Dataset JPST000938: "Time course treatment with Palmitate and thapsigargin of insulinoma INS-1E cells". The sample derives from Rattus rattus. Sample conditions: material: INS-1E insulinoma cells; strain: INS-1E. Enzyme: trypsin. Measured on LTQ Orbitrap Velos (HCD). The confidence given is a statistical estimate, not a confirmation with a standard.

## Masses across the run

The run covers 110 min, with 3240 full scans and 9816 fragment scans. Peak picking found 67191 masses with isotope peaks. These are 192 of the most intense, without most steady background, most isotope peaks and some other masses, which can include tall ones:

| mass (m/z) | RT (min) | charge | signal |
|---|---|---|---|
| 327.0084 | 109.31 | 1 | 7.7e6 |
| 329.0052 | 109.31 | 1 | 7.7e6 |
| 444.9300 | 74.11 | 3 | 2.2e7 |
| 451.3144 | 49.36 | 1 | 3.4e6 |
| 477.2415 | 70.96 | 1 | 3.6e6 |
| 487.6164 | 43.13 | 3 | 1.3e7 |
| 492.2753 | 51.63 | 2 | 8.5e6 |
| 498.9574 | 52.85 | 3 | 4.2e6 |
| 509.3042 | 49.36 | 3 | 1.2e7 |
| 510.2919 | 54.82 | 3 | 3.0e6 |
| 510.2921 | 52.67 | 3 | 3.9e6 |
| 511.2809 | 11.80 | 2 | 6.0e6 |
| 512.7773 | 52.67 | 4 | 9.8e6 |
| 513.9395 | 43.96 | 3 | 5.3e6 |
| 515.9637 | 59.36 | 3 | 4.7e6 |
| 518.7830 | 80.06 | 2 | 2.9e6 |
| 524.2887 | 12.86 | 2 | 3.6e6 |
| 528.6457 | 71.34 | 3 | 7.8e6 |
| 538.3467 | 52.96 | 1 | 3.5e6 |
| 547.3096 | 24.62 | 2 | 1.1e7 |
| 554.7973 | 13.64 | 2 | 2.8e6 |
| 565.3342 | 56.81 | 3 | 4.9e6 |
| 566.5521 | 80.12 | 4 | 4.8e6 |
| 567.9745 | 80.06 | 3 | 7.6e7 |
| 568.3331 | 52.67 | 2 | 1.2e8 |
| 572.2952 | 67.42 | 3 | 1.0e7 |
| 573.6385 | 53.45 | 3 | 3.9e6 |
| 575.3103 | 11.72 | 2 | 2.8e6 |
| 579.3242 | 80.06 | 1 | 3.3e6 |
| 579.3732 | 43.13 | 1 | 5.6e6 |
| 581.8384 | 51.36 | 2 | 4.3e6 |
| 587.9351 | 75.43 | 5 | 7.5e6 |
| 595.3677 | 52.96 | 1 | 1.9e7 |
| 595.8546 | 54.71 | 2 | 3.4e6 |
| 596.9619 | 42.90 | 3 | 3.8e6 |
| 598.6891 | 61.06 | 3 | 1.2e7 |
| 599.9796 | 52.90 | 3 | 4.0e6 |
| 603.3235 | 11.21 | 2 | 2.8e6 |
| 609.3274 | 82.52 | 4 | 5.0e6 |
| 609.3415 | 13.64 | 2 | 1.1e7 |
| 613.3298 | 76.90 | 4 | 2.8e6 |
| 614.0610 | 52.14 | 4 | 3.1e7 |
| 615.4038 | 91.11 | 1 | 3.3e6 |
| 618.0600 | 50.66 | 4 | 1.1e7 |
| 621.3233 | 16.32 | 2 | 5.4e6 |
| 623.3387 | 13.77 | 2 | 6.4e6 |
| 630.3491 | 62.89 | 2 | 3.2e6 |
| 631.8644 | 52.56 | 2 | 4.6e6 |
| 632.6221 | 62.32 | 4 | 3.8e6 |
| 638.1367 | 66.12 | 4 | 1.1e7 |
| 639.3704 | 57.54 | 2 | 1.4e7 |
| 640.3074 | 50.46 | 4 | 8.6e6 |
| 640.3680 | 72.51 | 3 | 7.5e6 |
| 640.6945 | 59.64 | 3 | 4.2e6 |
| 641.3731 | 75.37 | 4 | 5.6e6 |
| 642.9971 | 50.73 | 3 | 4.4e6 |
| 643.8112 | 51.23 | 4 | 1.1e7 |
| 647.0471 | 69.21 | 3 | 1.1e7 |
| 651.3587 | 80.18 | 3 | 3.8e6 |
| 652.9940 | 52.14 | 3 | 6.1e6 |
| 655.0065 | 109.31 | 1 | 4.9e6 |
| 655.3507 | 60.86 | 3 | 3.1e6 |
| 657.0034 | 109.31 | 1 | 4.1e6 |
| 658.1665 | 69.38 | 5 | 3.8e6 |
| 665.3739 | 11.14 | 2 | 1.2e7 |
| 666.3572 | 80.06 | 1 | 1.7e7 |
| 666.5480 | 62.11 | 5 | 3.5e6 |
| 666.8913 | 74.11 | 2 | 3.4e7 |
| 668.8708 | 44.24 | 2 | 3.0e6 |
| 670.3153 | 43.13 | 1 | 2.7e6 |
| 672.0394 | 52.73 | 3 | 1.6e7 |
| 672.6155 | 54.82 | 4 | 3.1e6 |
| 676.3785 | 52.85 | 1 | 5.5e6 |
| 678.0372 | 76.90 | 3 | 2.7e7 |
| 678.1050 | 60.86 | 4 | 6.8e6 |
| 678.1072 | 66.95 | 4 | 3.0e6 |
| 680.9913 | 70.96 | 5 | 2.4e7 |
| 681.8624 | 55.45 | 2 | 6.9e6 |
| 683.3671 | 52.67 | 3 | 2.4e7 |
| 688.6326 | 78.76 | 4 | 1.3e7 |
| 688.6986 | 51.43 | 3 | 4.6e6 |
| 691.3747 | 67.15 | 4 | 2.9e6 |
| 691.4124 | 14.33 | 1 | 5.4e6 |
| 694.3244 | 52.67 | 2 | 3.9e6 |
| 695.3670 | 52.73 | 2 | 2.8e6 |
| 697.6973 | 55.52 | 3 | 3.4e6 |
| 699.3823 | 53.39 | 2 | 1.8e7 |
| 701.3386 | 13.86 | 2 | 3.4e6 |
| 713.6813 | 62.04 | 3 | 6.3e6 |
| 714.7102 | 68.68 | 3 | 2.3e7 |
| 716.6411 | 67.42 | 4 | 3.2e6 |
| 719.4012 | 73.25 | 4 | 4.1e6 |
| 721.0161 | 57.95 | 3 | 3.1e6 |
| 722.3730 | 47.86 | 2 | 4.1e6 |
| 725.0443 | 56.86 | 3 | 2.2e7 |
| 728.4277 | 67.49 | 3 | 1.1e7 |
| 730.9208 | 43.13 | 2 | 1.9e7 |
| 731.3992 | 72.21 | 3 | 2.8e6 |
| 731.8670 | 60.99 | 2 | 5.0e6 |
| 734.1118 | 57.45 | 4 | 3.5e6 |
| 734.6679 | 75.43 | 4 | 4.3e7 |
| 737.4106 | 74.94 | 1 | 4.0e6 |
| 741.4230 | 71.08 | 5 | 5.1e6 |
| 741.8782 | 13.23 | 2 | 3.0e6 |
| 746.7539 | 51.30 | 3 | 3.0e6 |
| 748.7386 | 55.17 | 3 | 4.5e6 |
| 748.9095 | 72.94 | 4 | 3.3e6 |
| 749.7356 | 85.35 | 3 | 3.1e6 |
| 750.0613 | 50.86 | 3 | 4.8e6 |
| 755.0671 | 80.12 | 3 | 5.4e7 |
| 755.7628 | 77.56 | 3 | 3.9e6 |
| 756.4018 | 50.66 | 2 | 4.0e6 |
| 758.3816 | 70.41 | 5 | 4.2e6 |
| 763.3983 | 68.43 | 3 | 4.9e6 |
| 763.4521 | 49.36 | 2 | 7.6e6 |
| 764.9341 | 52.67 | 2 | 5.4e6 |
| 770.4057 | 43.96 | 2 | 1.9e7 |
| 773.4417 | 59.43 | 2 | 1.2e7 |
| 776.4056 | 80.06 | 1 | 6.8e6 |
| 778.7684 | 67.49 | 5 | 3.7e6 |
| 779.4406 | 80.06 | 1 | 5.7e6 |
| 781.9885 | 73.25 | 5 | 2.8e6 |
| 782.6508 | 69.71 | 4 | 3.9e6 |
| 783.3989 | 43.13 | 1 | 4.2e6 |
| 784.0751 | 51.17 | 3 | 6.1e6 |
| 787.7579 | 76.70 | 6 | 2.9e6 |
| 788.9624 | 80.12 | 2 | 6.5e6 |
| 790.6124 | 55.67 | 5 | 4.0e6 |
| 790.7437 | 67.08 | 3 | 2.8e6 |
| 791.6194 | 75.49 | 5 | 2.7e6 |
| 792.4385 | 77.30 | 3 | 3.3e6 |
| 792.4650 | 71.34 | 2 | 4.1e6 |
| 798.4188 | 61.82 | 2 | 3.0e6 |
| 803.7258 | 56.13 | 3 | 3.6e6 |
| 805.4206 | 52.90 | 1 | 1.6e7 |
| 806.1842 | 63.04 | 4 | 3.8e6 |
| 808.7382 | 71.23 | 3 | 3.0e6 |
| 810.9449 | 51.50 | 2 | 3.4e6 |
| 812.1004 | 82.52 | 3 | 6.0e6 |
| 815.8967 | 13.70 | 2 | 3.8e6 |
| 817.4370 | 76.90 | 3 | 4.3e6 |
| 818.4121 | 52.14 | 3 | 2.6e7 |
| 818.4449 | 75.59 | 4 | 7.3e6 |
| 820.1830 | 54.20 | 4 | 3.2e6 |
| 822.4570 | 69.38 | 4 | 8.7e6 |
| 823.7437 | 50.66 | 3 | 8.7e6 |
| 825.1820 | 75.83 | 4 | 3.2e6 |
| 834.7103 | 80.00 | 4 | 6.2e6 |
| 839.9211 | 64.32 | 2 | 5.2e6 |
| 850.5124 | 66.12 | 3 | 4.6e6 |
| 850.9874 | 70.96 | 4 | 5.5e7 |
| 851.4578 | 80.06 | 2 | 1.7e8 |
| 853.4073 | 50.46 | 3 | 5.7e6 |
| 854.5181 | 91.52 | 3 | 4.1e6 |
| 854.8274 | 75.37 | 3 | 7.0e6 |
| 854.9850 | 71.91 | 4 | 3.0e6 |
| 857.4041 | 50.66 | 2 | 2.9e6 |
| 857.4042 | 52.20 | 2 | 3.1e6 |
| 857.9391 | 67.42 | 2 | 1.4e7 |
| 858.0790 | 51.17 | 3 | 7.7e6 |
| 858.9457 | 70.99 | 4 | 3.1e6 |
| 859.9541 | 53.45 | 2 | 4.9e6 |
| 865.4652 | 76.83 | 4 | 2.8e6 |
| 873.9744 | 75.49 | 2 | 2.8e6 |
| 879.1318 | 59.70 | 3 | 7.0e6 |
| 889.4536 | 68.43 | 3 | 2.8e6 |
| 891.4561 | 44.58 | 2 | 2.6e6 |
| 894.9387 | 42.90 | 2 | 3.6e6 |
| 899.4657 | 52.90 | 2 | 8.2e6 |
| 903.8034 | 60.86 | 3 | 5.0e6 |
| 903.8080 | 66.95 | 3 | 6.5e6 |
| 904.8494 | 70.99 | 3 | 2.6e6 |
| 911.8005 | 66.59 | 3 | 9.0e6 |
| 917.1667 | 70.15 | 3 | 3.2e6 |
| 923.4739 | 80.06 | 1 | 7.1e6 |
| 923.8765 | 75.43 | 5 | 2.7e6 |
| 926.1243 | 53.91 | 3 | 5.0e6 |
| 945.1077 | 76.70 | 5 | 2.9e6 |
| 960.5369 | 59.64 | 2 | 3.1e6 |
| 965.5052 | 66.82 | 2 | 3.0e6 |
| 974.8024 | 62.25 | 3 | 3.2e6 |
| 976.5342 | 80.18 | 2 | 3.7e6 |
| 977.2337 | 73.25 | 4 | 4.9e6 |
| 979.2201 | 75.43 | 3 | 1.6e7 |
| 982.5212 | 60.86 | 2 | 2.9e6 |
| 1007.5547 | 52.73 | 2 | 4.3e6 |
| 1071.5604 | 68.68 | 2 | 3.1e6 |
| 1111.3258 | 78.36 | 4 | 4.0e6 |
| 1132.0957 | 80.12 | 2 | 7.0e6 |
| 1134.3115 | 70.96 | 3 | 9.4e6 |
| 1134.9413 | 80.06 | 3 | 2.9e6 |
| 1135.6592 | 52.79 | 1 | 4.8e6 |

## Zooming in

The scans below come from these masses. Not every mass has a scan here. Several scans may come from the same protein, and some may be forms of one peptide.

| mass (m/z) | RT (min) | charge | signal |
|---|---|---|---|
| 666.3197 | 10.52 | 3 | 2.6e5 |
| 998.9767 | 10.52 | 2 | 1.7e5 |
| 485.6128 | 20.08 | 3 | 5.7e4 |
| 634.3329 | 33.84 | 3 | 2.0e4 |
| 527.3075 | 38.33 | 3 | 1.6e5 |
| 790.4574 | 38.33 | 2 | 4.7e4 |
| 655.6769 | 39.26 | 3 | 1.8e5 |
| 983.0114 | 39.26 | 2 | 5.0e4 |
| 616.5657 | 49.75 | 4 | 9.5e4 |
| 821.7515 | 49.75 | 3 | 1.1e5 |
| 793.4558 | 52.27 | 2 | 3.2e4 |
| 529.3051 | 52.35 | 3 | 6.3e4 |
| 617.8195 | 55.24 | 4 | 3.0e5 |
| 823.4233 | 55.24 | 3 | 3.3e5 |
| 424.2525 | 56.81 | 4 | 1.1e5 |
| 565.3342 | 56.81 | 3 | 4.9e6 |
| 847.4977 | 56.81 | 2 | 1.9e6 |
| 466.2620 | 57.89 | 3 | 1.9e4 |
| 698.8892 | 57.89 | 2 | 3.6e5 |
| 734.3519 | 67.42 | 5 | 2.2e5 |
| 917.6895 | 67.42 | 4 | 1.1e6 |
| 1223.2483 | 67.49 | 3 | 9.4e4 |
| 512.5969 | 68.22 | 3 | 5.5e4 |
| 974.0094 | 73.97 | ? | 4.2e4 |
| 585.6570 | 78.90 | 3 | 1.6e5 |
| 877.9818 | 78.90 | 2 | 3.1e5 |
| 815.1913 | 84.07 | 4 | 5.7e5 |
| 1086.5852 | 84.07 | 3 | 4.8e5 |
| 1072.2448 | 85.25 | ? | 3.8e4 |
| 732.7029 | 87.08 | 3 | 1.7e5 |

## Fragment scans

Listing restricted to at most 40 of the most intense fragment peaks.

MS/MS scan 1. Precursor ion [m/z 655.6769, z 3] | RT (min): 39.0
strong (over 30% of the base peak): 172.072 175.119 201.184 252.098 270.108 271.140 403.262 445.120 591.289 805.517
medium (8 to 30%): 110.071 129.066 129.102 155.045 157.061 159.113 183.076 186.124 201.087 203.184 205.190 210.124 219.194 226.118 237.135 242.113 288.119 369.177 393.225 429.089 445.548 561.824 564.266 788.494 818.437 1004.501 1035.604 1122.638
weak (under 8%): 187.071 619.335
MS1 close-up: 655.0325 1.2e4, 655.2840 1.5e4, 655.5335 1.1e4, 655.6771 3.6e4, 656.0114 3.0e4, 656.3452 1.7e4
Call: [Acetyl]-ASSVGNVADSTEPTK[iTRAQ8plex]R [very likely]
Source protein: a variant or close relative of UDP-N-acetylglucosamine--peptide N-acetylglucosaminyltransferase 110 kDa subunit (Ogt, P56558, Rattus norvegicus)
Marked peaks:
175.119 → y1
183.076 → b2-H2O
201.087 → b2
270.108 → b3-H2O
271.140 → int VGN
288.119 → b3
369.177 → b4-H2O
403.262 → y4++
561.824 → y7++
619.335 → y8++
788.494 → y4-NH3
805.517 → y4
1035.604 → y6
1122.638 → y7

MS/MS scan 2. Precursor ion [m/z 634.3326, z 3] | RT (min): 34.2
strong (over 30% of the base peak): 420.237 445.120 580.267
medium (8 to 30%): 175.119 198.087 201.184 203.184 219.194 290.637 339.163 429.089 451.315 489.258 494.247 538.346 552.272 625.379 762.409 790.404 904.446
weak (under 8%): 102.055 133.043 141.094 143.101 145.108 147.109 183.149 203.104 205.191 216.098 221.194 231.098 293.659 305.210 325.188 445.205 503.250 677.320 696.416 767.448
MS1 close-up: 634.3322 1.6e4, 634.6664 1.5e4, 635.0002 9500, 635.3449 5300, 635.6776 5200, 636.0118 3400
Call: [iTRAQ8plex]-DC[Carbamidomethyl]PLNTEAASSK[iTRAQ8plex] [near certain]
Source protein: AP-1 complex subunit beta-1 (Ap1b1, P52303, Rattus norvegicus)
Marked peaks:
102.055 → immonium E
133.043 → immonium C(cam)
198.087 → int NT-H2O
203.104 → int TE-CO
216.098 → int NT
231.098 → int TE
305.210 → intact tag
325.188 → int PLN
420.237 → b1
451.315 → y1
538.346 → y2
552.272 → a2
580.267 → b2
625.379 → y3
677.320 → b3
696.416 → y4
762.409 → a4
767.448 → y5
790.404 → b4
904.446 → b5

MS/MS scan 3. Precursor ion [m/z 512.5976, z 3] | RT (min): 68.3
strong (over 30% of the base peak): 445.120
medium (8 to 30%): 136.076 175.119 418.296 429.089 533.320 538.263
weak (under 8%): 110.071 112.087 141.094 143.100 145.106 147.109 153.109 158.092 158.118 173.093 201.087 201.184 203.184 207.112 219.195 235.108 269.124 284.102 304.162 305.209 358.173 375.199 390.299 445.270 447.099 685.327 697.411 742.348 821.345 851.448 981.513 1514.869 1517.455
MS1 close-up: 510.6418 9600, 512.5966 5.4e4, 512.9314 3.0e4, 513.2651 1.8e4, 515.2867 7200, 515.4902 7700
Call: [iTRAQ8plex]-LDFNGFYAER [near certain]
Source protein: Gamma-tubulin complex component (Tubgcp2, A6HXD6, Rattus norvegicus)
Marked peaks:
112.087 → immonium R-NH3
136.076 → immonium Y
158.092 → y1-NH3
175.119 → y1
304.162 → y2
305.209 → intact tag
358.173 → y3-NH3
375.199 → y3
390.299 → a1
418.296 → b1
533.320 → b2
538.263 → y4
685.327 → y5
742.348 → y6
851.448 → b5
981.513 → b6-NH3

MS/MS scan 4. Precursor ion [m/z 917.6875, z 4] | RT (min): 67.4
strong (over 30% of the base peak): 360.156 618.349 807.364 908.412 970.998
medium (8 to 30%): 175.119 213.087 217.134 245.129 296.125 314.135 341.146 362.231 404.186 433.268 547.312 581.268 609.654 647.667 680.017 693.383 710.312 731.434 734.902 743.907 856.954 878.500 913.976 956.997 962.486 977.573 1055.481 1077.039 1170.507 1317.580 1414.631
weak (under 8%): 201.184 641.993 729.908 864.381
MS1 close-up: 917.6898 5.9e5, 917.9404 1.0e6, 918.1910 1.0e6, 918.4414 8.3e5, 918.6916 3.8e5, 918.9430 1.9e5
Call: [iTRAQ8plex]-GAGGALFVHRDTPENNPDTPFDFTPENYER [near certain]
Source protein: NADH dehydrogenase [ubiquinone] flavoprotein 2, mitochondrial (Ndufv2, P19234, Rattus norvegicus)
Marked peaks:
175.119 → y1
213.087 → int PD
217.134 → int PF-CO
245.129 → int PF
296.125 → int DTP-H2O
314.135 → int DTP
341.146 → int PEN
360.156 → int PFD
362.231 → b1
404.186 → y6++
433.268 → b2
547.312 → b4
581.268 → y4
609.654 → b15+++
618.349 → b5
647.667 → b16+++
680.017 → b17+++
693.383 → b11++
710.312 → y5
731.434 → b6
734.902 → b12-H2O++
743.907 → b12++
807.364 → y6
856.954 → b14++
864.381 → y14++
878.500 → b7
908.412 → y7
913.976 → b15++
962.486 → b16-NH3++
970.998 → b16++
977.573 → b8
1055.481 → y8
1077.039 → b18++
1170.507 → y9
1317.580 → y10
1414.631 → y11

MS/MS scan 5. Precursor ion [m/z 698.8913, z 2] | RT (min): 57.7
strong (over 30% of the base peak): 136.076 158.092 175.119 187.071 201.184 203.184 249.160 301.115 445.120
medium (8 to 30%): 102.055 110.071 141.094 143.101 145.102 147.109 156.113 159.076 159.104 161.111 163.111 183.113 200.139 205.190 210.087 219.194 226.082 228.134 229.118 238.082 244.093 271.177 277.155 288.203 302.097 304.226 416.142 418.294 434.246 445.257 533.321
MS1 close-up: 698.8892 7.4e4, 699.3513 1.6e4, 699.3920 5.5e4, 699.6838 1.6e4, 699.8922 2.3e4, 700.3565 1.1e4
Call: [iTRAQ8plex]-LDGENIYIR [near certain]
Source protein: Protein 4.1 (Epb41, A6ISR5, Rattus norvegicus)
Marked peaks:
102.055 → immonium E
136.076 → immonium Y
158.092 → y1-NH3
175.119 → y1
271.177 → y2-NH3
288.203 → y2
301.115 → int GEN
302.097 → int DGE
416.142 → int DGEN
418.294 → b1
434.246 → y3-NH3
533.321 → b2

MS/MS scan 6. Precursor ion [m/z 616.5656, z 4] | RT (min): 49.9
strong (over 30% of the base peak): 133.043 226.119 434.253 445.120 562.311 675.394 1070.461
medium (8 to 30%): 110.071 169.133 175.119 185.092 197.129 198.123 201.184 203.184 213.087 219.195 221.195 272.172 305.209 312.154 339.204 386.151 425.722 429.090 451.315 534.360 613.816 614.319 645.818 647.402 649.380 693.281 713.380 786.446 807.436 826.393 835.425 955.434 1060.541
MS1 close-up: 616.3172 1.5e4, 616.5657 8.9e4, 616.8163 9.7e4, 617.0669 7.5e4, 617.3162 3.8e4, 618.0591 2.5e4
Call: [iTRAQ8plex]-EQIC[Carbamidomethyl]PQIPVDEHDM[Oxidation]K[iTRAQ8plex] [near certain]
Source protein: 5-formyltetrahydrofolate cyclo-ligase (Mthfs, A0ABK0LXC0, Rattus norvegicus)
Marked peaks:
110.071 → immonium H
133.043 → immonium C(cam)
305.209 → intact tag
312.154 → int PVD
339.204 → int PQI
386.151 → int C[Carbamidomethyl]PQ
425.722 → y4++
434.253 → b1
451.315 → y1
534.360 → y2-CH4SO
562.311 → b2
613.816 → y8-CH4SO++
614.319 → y8-CH4SO++ isotope
645.818 → y8++
647.402 → a3
649.380 → y3-CH4SO
675.394 → b3
693.281 → int PVDEHD
713.380 → y3
786.446 → y4-CH4SO
807.436 → a4
835.425 → b4
1060.541 → b6

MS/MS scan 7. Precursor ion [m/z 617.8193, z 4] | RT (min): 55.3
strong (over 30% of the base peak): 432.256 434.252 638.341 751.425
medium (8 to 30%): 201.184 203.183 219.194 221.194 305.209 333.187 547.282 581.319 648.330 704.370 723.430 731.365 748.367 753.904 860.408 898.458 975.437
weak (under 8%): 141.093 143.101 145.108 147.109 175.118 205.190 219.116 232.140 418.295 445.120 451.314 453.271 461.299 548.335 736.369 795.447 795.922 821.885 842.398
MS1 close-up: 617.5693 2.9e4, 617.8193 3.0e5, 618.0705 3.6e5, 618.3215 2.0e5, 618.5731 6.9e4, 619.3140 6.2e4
Call: [iTRAQ8plex]-EFGIM[Oxidation]VK[iTRAQ8plex]DEM[Oxidation]TDVTGR [near certain]
Source protein: Protein argonaute-2 (Ago2, Q9QZ81, Rattus norvegicus)
Marked peaks:
175.118 → y1
232.140 → y2
305.209 → intact tag
333.187 → y3
432.256 → y4
434.252 → b1
547.282 → y5
548.335 → int K[iTRAQ8plex]D
581.319 → b2
638.341 → b3
648.330 → y6
704.370 → y10-CH4SO++
723.430 → a4
731.365 → y7-CH4SO
736.369 → y10++
751.425 → b4
860.408 → y8-CH4SO
898.458 → b5
975.437 → y9-CH4SO

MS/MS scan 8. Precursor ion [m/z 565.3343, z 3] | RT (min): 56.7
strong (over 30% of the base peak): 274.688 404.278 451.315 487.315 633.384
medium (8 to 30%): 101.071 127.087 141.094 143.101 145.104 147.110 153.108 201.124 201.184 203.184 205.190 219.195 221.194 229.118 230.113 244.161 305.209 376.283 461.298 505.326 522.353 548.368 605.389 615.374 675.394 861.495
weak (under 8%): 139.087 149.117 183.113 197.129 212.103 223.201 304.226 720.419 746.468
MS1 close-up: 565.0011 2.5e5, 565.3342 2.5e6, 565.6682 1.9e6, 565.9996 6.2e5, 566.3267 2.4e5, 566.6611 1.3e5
Call: [iTRAQ8plex]-VTQLDLDGPK[iTRAQ8plex] [near certain]
Source protein: 28 kDa heat- and acid-stable phosphoprotein (Pdap1, Q62785, Rattus norvegicus)
Marked peaks:
101.071 → immonium Q
201.124 → int LD-CO
212.103 → int TQ-H2O
229.118 → int LD
230.113 → int TQ
274.688 → y2++
305.209 → intact tag
376.283 → a1
404.278 → b1
451.315 → y1
487.315 → b2-H2O
505.326 → b2
548.368 → y2
605.389 → y3
615.374 → b3-H2O
633.384 → b3
720.419 → y4
746.468 → b4
861.495 → b5

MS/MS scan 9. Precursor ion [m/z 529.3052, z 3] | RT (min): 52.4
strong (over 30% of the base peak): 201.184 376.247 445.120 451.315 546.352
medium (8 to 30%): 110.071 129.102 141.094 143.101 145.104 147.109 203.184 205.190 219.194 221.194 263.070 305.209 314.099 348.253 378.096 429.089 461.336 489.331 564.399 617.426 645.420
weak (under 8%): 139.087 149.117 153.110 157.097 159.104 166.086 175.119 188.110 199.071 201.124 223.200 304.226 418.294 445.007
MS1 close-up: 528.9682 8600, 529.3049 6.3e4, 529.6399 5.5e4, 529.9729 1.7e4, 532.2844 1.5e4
Call: [iTRAQ8plex]-ALGVM[Oxidation]DDLK[iTRAQ8plex] [near certain]
Source protein: Alpha-1,3-mannosyl-glycoprotein 2-beta-N-acetylglucosaminyltransferase (Mgat1, Q09325, Rattus norvegicus)
Marked peaks:
129.102 → int GV-CO
157.097 → int GV
263.070 → int M[Oxidation]D
305.209 → intact tag
348.253 → a1
376.247 → b1
378.096 → int M[Oxidation]DD
451.315 → y1
461.336 → a2
489.331 → b2
546.352 → b3
564.399 → y2
617.426 → a4
645.420 → b4

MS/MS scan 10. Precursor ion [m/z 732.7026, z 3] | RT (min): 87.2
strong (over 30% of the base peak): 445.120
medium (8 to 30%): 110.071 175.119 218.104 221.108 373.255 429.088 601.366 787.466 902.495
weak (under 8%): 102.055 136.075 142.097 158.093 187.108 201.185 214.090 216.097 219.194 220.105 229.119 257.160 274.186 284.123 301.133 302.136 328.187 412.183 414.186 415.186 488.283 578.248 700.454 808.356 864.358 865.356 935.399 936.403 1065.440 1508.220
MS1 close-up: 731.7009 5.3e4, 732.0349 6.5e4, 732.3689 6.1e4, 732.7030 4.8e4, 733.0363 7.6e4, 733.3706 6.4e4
Call: unknown

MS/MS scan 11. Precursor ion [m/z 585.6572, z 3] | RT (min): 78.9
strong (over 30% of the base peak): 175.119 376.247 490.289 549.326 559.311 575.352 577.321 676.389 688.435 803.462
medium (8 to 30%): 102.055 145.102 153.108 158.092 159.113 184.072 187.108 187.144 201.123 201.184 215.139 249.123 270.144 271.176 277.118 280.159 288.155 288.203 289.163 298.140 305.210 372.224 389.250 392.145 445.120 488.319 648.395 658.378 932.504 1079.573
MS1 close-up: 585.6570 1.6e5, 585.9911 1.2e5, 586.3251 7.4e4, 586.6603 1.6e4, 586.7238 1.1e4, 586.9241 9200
Call: [iTRAQ8plex]-ANSVFEDLSVTLR [near certain]
Source protein: Renin receptor (Atp6ap2, Q6AXS4, Rattus norvegicus)
Marked peaks:
102.055 → immonium E
158.092 → y1-NH3
159.113 → int SV-CO
175.119 → y1
187.108 → int SV
187.144 → int TL-CO
201.123 → int LS
215.139 → int TL
249.123 → int FE-CO
270.144 → int SVT-H2O
271.176 → y2-NH3
277.118 → int FE
288.155 → int SVT
288.203 → y2
305.210 → intact tag
372.224 → y3-NH3
376.247 → b1
389.250 → y3
392.145 → int FED
488.319 → y4
490.289 → b2
549.326 → a3
559.311 → b3-H2O
575.352 → y5
577.321 → b3
648.395 → a4
658.378 → b4-H2O
676.389 → b4
688.435 → y6
803.462 → y7
932.504 → y8
1079.573 → y9

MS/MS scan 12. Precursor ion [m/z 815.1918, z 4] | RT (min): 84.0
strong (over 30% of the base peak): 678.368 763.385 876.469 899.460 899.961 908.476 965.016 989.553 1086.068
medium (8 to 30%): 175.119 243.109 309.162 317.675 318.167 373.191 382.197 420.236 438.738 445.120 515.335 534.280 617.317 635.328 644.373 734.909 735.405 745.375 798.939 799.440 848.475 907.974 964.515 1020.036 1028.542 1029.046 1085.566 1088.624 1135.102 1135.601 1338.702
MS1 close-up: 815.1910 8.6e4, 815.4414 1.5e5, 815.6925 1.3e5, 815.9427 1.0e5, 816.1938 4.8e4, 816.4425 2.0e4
Call: [iTRAQ8plex]-DNTQLLVNQLW[Dioxidation]QLPTERVEEAVVAR [very likely]
Source protein: Ribosome biogenesis regulatory protein homolog (Rrs1, A1A5P2, Rattus norvegicus)
Marked peaks:
175.119 → y1
243.109 → int NQ
420.236 → b1
515.335 → y5
534.280 → b2
617.317 → b3-H2O
635.328 → b3
644.373 → y6
678.368 → y12++
734.909 → y13++
735.405 → y13++ isotope
745.375 → b4-H2O
763.385 → b4
798.939 → y14++
799.440 → y14++ isotope
848.475 → a5
876.469 → b5
899.460 → y15-NH3++
899.961 → y15-NH3++ isotope
907.974 → y15++
908.476 → y15++ isotope
964.515 → y16++
965.016 → y16++ isotope
989.553 → b6
1020.036 → y17-NH3++
1028.542 → y17++
1029.046 → y17++ isotope
1085.566 → y18++
1086.068 → y18++ isotope
1088.624 → b7
1135.102 → y19++
1135.601 → y19++ isotope
1338.702 → y12-NH3

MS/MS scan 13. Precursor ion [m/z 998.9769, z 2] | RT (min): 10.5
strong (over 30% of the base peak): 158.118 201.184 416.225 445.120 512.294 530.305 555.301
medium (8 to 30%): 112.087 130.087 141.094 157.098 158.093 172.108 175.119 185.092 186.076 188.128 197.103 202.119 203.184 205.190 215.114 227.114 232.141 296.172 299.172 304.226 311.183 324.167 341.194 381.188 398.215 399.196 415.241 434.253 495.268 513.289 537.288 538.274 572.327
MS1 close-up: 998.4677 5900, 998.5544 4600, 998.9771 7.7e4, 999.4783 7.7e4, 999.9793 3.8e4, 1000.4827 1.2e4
Call: [iTRAQ8plex]-EGGSETEASSADPSRGR [very likely]
Source protein: Ribosomal RNA processing 1 (Rrp1, Q5M9F3, Rattus norvegicus)
Marked peaks:
112.087 → immonium R-NH3
158.093 → y1-NH3
175.119 → y1
215.114 → y2-NH3
232.141 → y2
341.194 → int PSR
398.215 → int PSRG
434.253 → b1
530.305 → b3-H2O
555.301 → y5-NH3
572.327 → y5

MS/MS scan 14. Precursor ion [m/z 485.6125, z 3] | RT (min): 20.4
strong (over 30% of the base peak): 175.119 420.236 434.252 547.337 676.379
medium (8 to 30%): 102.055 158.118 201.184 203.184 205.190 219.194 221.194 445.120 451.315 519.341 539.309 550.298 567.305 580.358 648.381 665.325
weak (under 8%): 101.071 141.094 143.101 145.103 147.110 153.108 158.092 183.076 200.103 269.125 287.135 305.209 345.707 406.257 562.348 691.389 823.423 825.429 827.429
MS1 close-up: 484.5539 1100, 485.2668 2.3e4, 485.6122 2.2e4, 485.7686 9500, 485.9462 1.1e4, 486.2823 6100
Call: unassigned

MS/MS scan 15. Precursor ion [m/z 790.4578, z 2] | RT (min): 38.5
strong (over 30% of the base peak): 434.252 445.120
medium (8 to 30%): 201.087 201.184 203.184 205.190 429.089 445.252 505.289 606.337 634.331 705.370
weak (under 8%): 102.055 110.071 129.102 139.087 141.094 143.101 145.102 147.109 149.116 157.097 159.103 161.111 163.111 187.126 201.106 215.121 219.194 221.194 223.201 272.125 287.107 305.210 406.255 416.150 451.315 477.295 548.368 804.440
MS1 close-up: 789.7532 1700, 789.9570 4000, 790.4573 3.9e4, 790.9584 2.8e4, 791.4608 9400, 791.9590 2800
Call: [iTRAQ8plex]-EAEAVVEPK[iTRAQ8plex] [near certain]
Source protein: Peptidylglycine alpha-amidating monooxygenase (Pam, P14925, Rattus norvegicus)
Marked peaks:
102.055 → immonium E
272.125 → int AEA
305.210 → intact tag
406.255 → a1
434.252 → b1
451.315 → y1
477.295 → a2
505.289 → b2
548.368 → y2
606.337 → a3
634.331 → b3
705.370 → b4
804.440 → b5

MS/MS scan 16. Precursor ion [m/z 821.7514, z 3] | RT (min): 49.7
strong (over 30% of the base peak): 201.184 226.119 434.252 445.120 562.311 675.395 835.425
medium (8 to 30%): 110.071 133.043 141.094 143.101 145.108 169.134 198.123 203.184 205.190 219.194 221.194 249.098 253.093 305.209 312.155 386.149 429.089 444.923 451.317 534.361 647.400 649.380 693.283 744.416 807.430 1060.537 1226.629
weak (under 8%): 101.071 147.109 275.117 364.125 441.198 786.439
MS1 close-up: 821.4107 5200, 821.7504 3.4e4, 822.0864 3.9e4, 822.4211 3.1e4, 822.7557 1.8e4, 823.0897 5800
The same neutral mass as scan 6, in a different charge state and at about the same time. The peaks in common include that scan's b1, b2, b3, b4, b6 and y1.
Call: [iTRAQ8plex]-EQIC[Carbamidomethyl]PQIPVDEHDM[Oxidation]K[iTRAQ8plex] [very likely]
Source protein: 5-formyltetrahydrofolate cyclo-ligase (Mthfs, A0ABK0LXC0, Rattus norvegicus)
Marked peaks:
101.071 → immonium Q
110.071 → immonium H
133.043 → immonium C(cam)
305.209 → intact tag
312.155 → int PVD
386.149 → int C[Carbamidomethyl]PQ
434.252 → b1
441.198 → int PVDE
451.317 → y1
562.311 → b2
647.400 → a3
649.380 → y3-CH4SO
675.395 → b3
693.283 → int PVDEHD
786.439 → y4-CH4SO
807.430 → a4
835.425 → b4
1060.537 → b6
1226.629 → y8-CH4SO

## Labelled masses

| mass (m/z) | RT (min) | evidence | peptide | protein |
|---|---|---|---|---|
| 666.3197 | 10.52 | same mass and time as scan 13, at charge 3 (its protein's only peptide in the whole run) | [iTRAQ8plex]-EGGSETEASSADPSRGR | Rrp1 (rests on one peptide) |
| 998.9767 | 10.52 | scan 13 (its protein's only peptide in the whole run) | [iTRAQ8plex]-EGGSETEASSADPSRGR | Rrp1 (rests on one peptide) |
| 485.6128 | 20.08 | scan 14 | unlabelled | - |
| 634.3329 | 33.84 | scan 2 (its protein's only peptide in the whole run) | [iTRAQ8plex]-DC[Carbamidomethyl]PLNTEAASSK[iTRAQ8plex] | Ap1b1 (rests on one peptide) |
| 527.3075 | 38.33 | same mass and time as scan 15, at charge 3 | [iTRAQ8plex]-EAEAVVEPK[iTRAQ8plex] | Pam |
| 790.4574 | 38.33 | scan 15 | [iTRAQ8plex]-EAEAVVEPK[iTRAQ8plex] | Pam |
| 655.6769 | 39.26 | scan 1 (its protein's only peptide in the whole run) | [Acetyl]-ASSVGNVADSTEPTK[iTRAQ8plex]R | a variant or close relative of Ogt (rests on one peptide) |
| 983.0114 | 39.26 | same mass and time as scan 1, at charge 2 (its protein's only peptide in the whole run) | [Acetyl]-ASSVGNVADSTEPTK[iTRAQ8plex]R | a variant or close relative of Ogt (rests on one peptide) |
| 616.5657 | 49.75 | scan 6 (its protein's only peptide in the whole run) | [iTRAQ8plex]-EQIC[Carbamidomethyl]PQIPVDEHDM[Oxidation]K[iTRAQ8plex] | Mthfs (rests on one peptide) |
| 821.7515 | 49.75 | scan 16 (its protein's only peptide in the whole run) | [iTRAQ8plex]-EQIC[Carbamidomethyl]PQIPVDEHDM[Oxidation]K[iTRAQ8plex] | Mthfs (rests on one peptide) |
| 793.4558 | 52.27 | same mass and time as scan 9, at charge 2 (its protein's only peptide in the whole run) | [iTRAQ8plex]-ALGVM[Oxidation]DDLK[iTRAQ8plex] | Mgat1 (rests on one peptide) |
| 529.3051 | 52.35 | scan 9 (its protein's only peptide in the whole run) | [iTRAQ8plex]-ALGVM[Oxidation]DDLK[iTRAQ8plex] | Mgat1 (rests on one peptide) |
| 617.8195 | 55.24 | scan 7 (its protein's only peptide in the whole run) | [iTRAQ8plex]-EFGIM[Oxidation]VK[iTRAQ8plex]DEM[Oxidation]TDVTGR | Ago2 (rests on one peptide) |
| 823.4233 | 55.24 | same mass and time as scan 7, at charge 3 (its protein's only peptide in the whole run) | [iTRAQ8plex]-EFGIM[Oxidation]VK[iTRAQ8plex]DEM[Oxidation]TDVTGR | Ago2 (rests on one peptide) |
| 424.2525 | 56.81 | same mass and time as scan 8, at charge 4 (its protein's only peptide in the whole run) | [iTRAQ8plex]-VTQLDLDGPK[iTRAQ8plex] | Pdap1 (rests on one peptide) |
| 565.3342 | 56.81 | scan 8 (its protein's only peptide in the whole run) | [iTRAQ8plex]-VTQLDLDGPK[iTRAQ8plex] | Pdap1 (rests on one peptide) |
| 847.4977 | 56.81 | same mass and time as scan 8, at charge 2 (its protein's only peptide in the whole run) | [iTRAQ8plex]-VTQLDLDGPK[iTRAQ8plex] | Pdap1 (rests on one peptide) |
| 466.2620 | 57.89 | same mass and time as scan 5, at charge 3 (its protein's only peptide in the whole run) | [iTRAQ8plex]-LDGENIYIR | Epb41 (rests on one peptide) |
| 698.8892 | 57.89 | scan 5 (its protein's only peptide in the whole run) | [iTRAQ8plex]-LDGENIYIR | Epb41 (rests on one peptide) |
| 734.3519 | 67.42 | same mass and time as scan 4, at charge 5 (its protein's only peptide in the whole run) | [iTRAQ8plex]-GAGGALFVHRDTPENNPDTPFDFTPENYER | Ndufv2 (rests on one peptide) |
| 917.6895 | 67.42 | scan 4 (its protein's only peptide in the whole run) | [iTRAQ8plex]-GAGGALFVHRDTPENNPDTPFDFTPENYER | Ndufv2 (rests on one peptide) |
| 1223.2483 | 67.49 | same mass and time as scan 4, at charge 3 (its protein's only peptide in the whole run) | [iTRAQ8plex]-GAGGALFVHRDTPENNPDTPFDFTPENYER | Ndufv2 (rests on one peptide) |
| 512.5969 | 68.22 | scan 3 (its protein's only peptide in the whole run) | [iTRAQ8plex]-LDFNGFYAER | Tubgcp2 (rests on one peptide) |
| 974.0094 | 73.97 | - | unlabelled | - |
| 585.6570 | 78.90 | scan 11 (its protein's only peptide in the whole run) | [iTRAQ8plex]-ANSVFEDLSVTLR | Atp6ap2 (rests on one peptide) |
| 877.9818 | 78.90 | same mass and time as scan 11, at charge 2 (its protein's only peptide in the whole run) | [iTRAQ8plex]-ANSVFEDLSVTLR | Atp6ap2 (rests on one peptide) |
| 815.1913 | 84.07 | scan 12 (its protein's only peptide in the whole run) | [iTRAQ8plex]-DNTQLLVNQLW[Dioxidation]QLPTERVEEAVVAR | Rrs1 (rests on one peptide) |
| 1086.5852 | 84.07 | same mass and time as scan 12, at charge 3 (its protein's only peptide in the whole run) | [iTRAQ8plex]-DNTQLLVNQLW[Dioxidation]QLPTERVEEAVVAR | Rrs1 (rests on one peptide) |
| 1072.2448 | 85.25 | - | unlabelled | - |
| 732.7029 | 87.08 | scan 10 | unlabelled | - |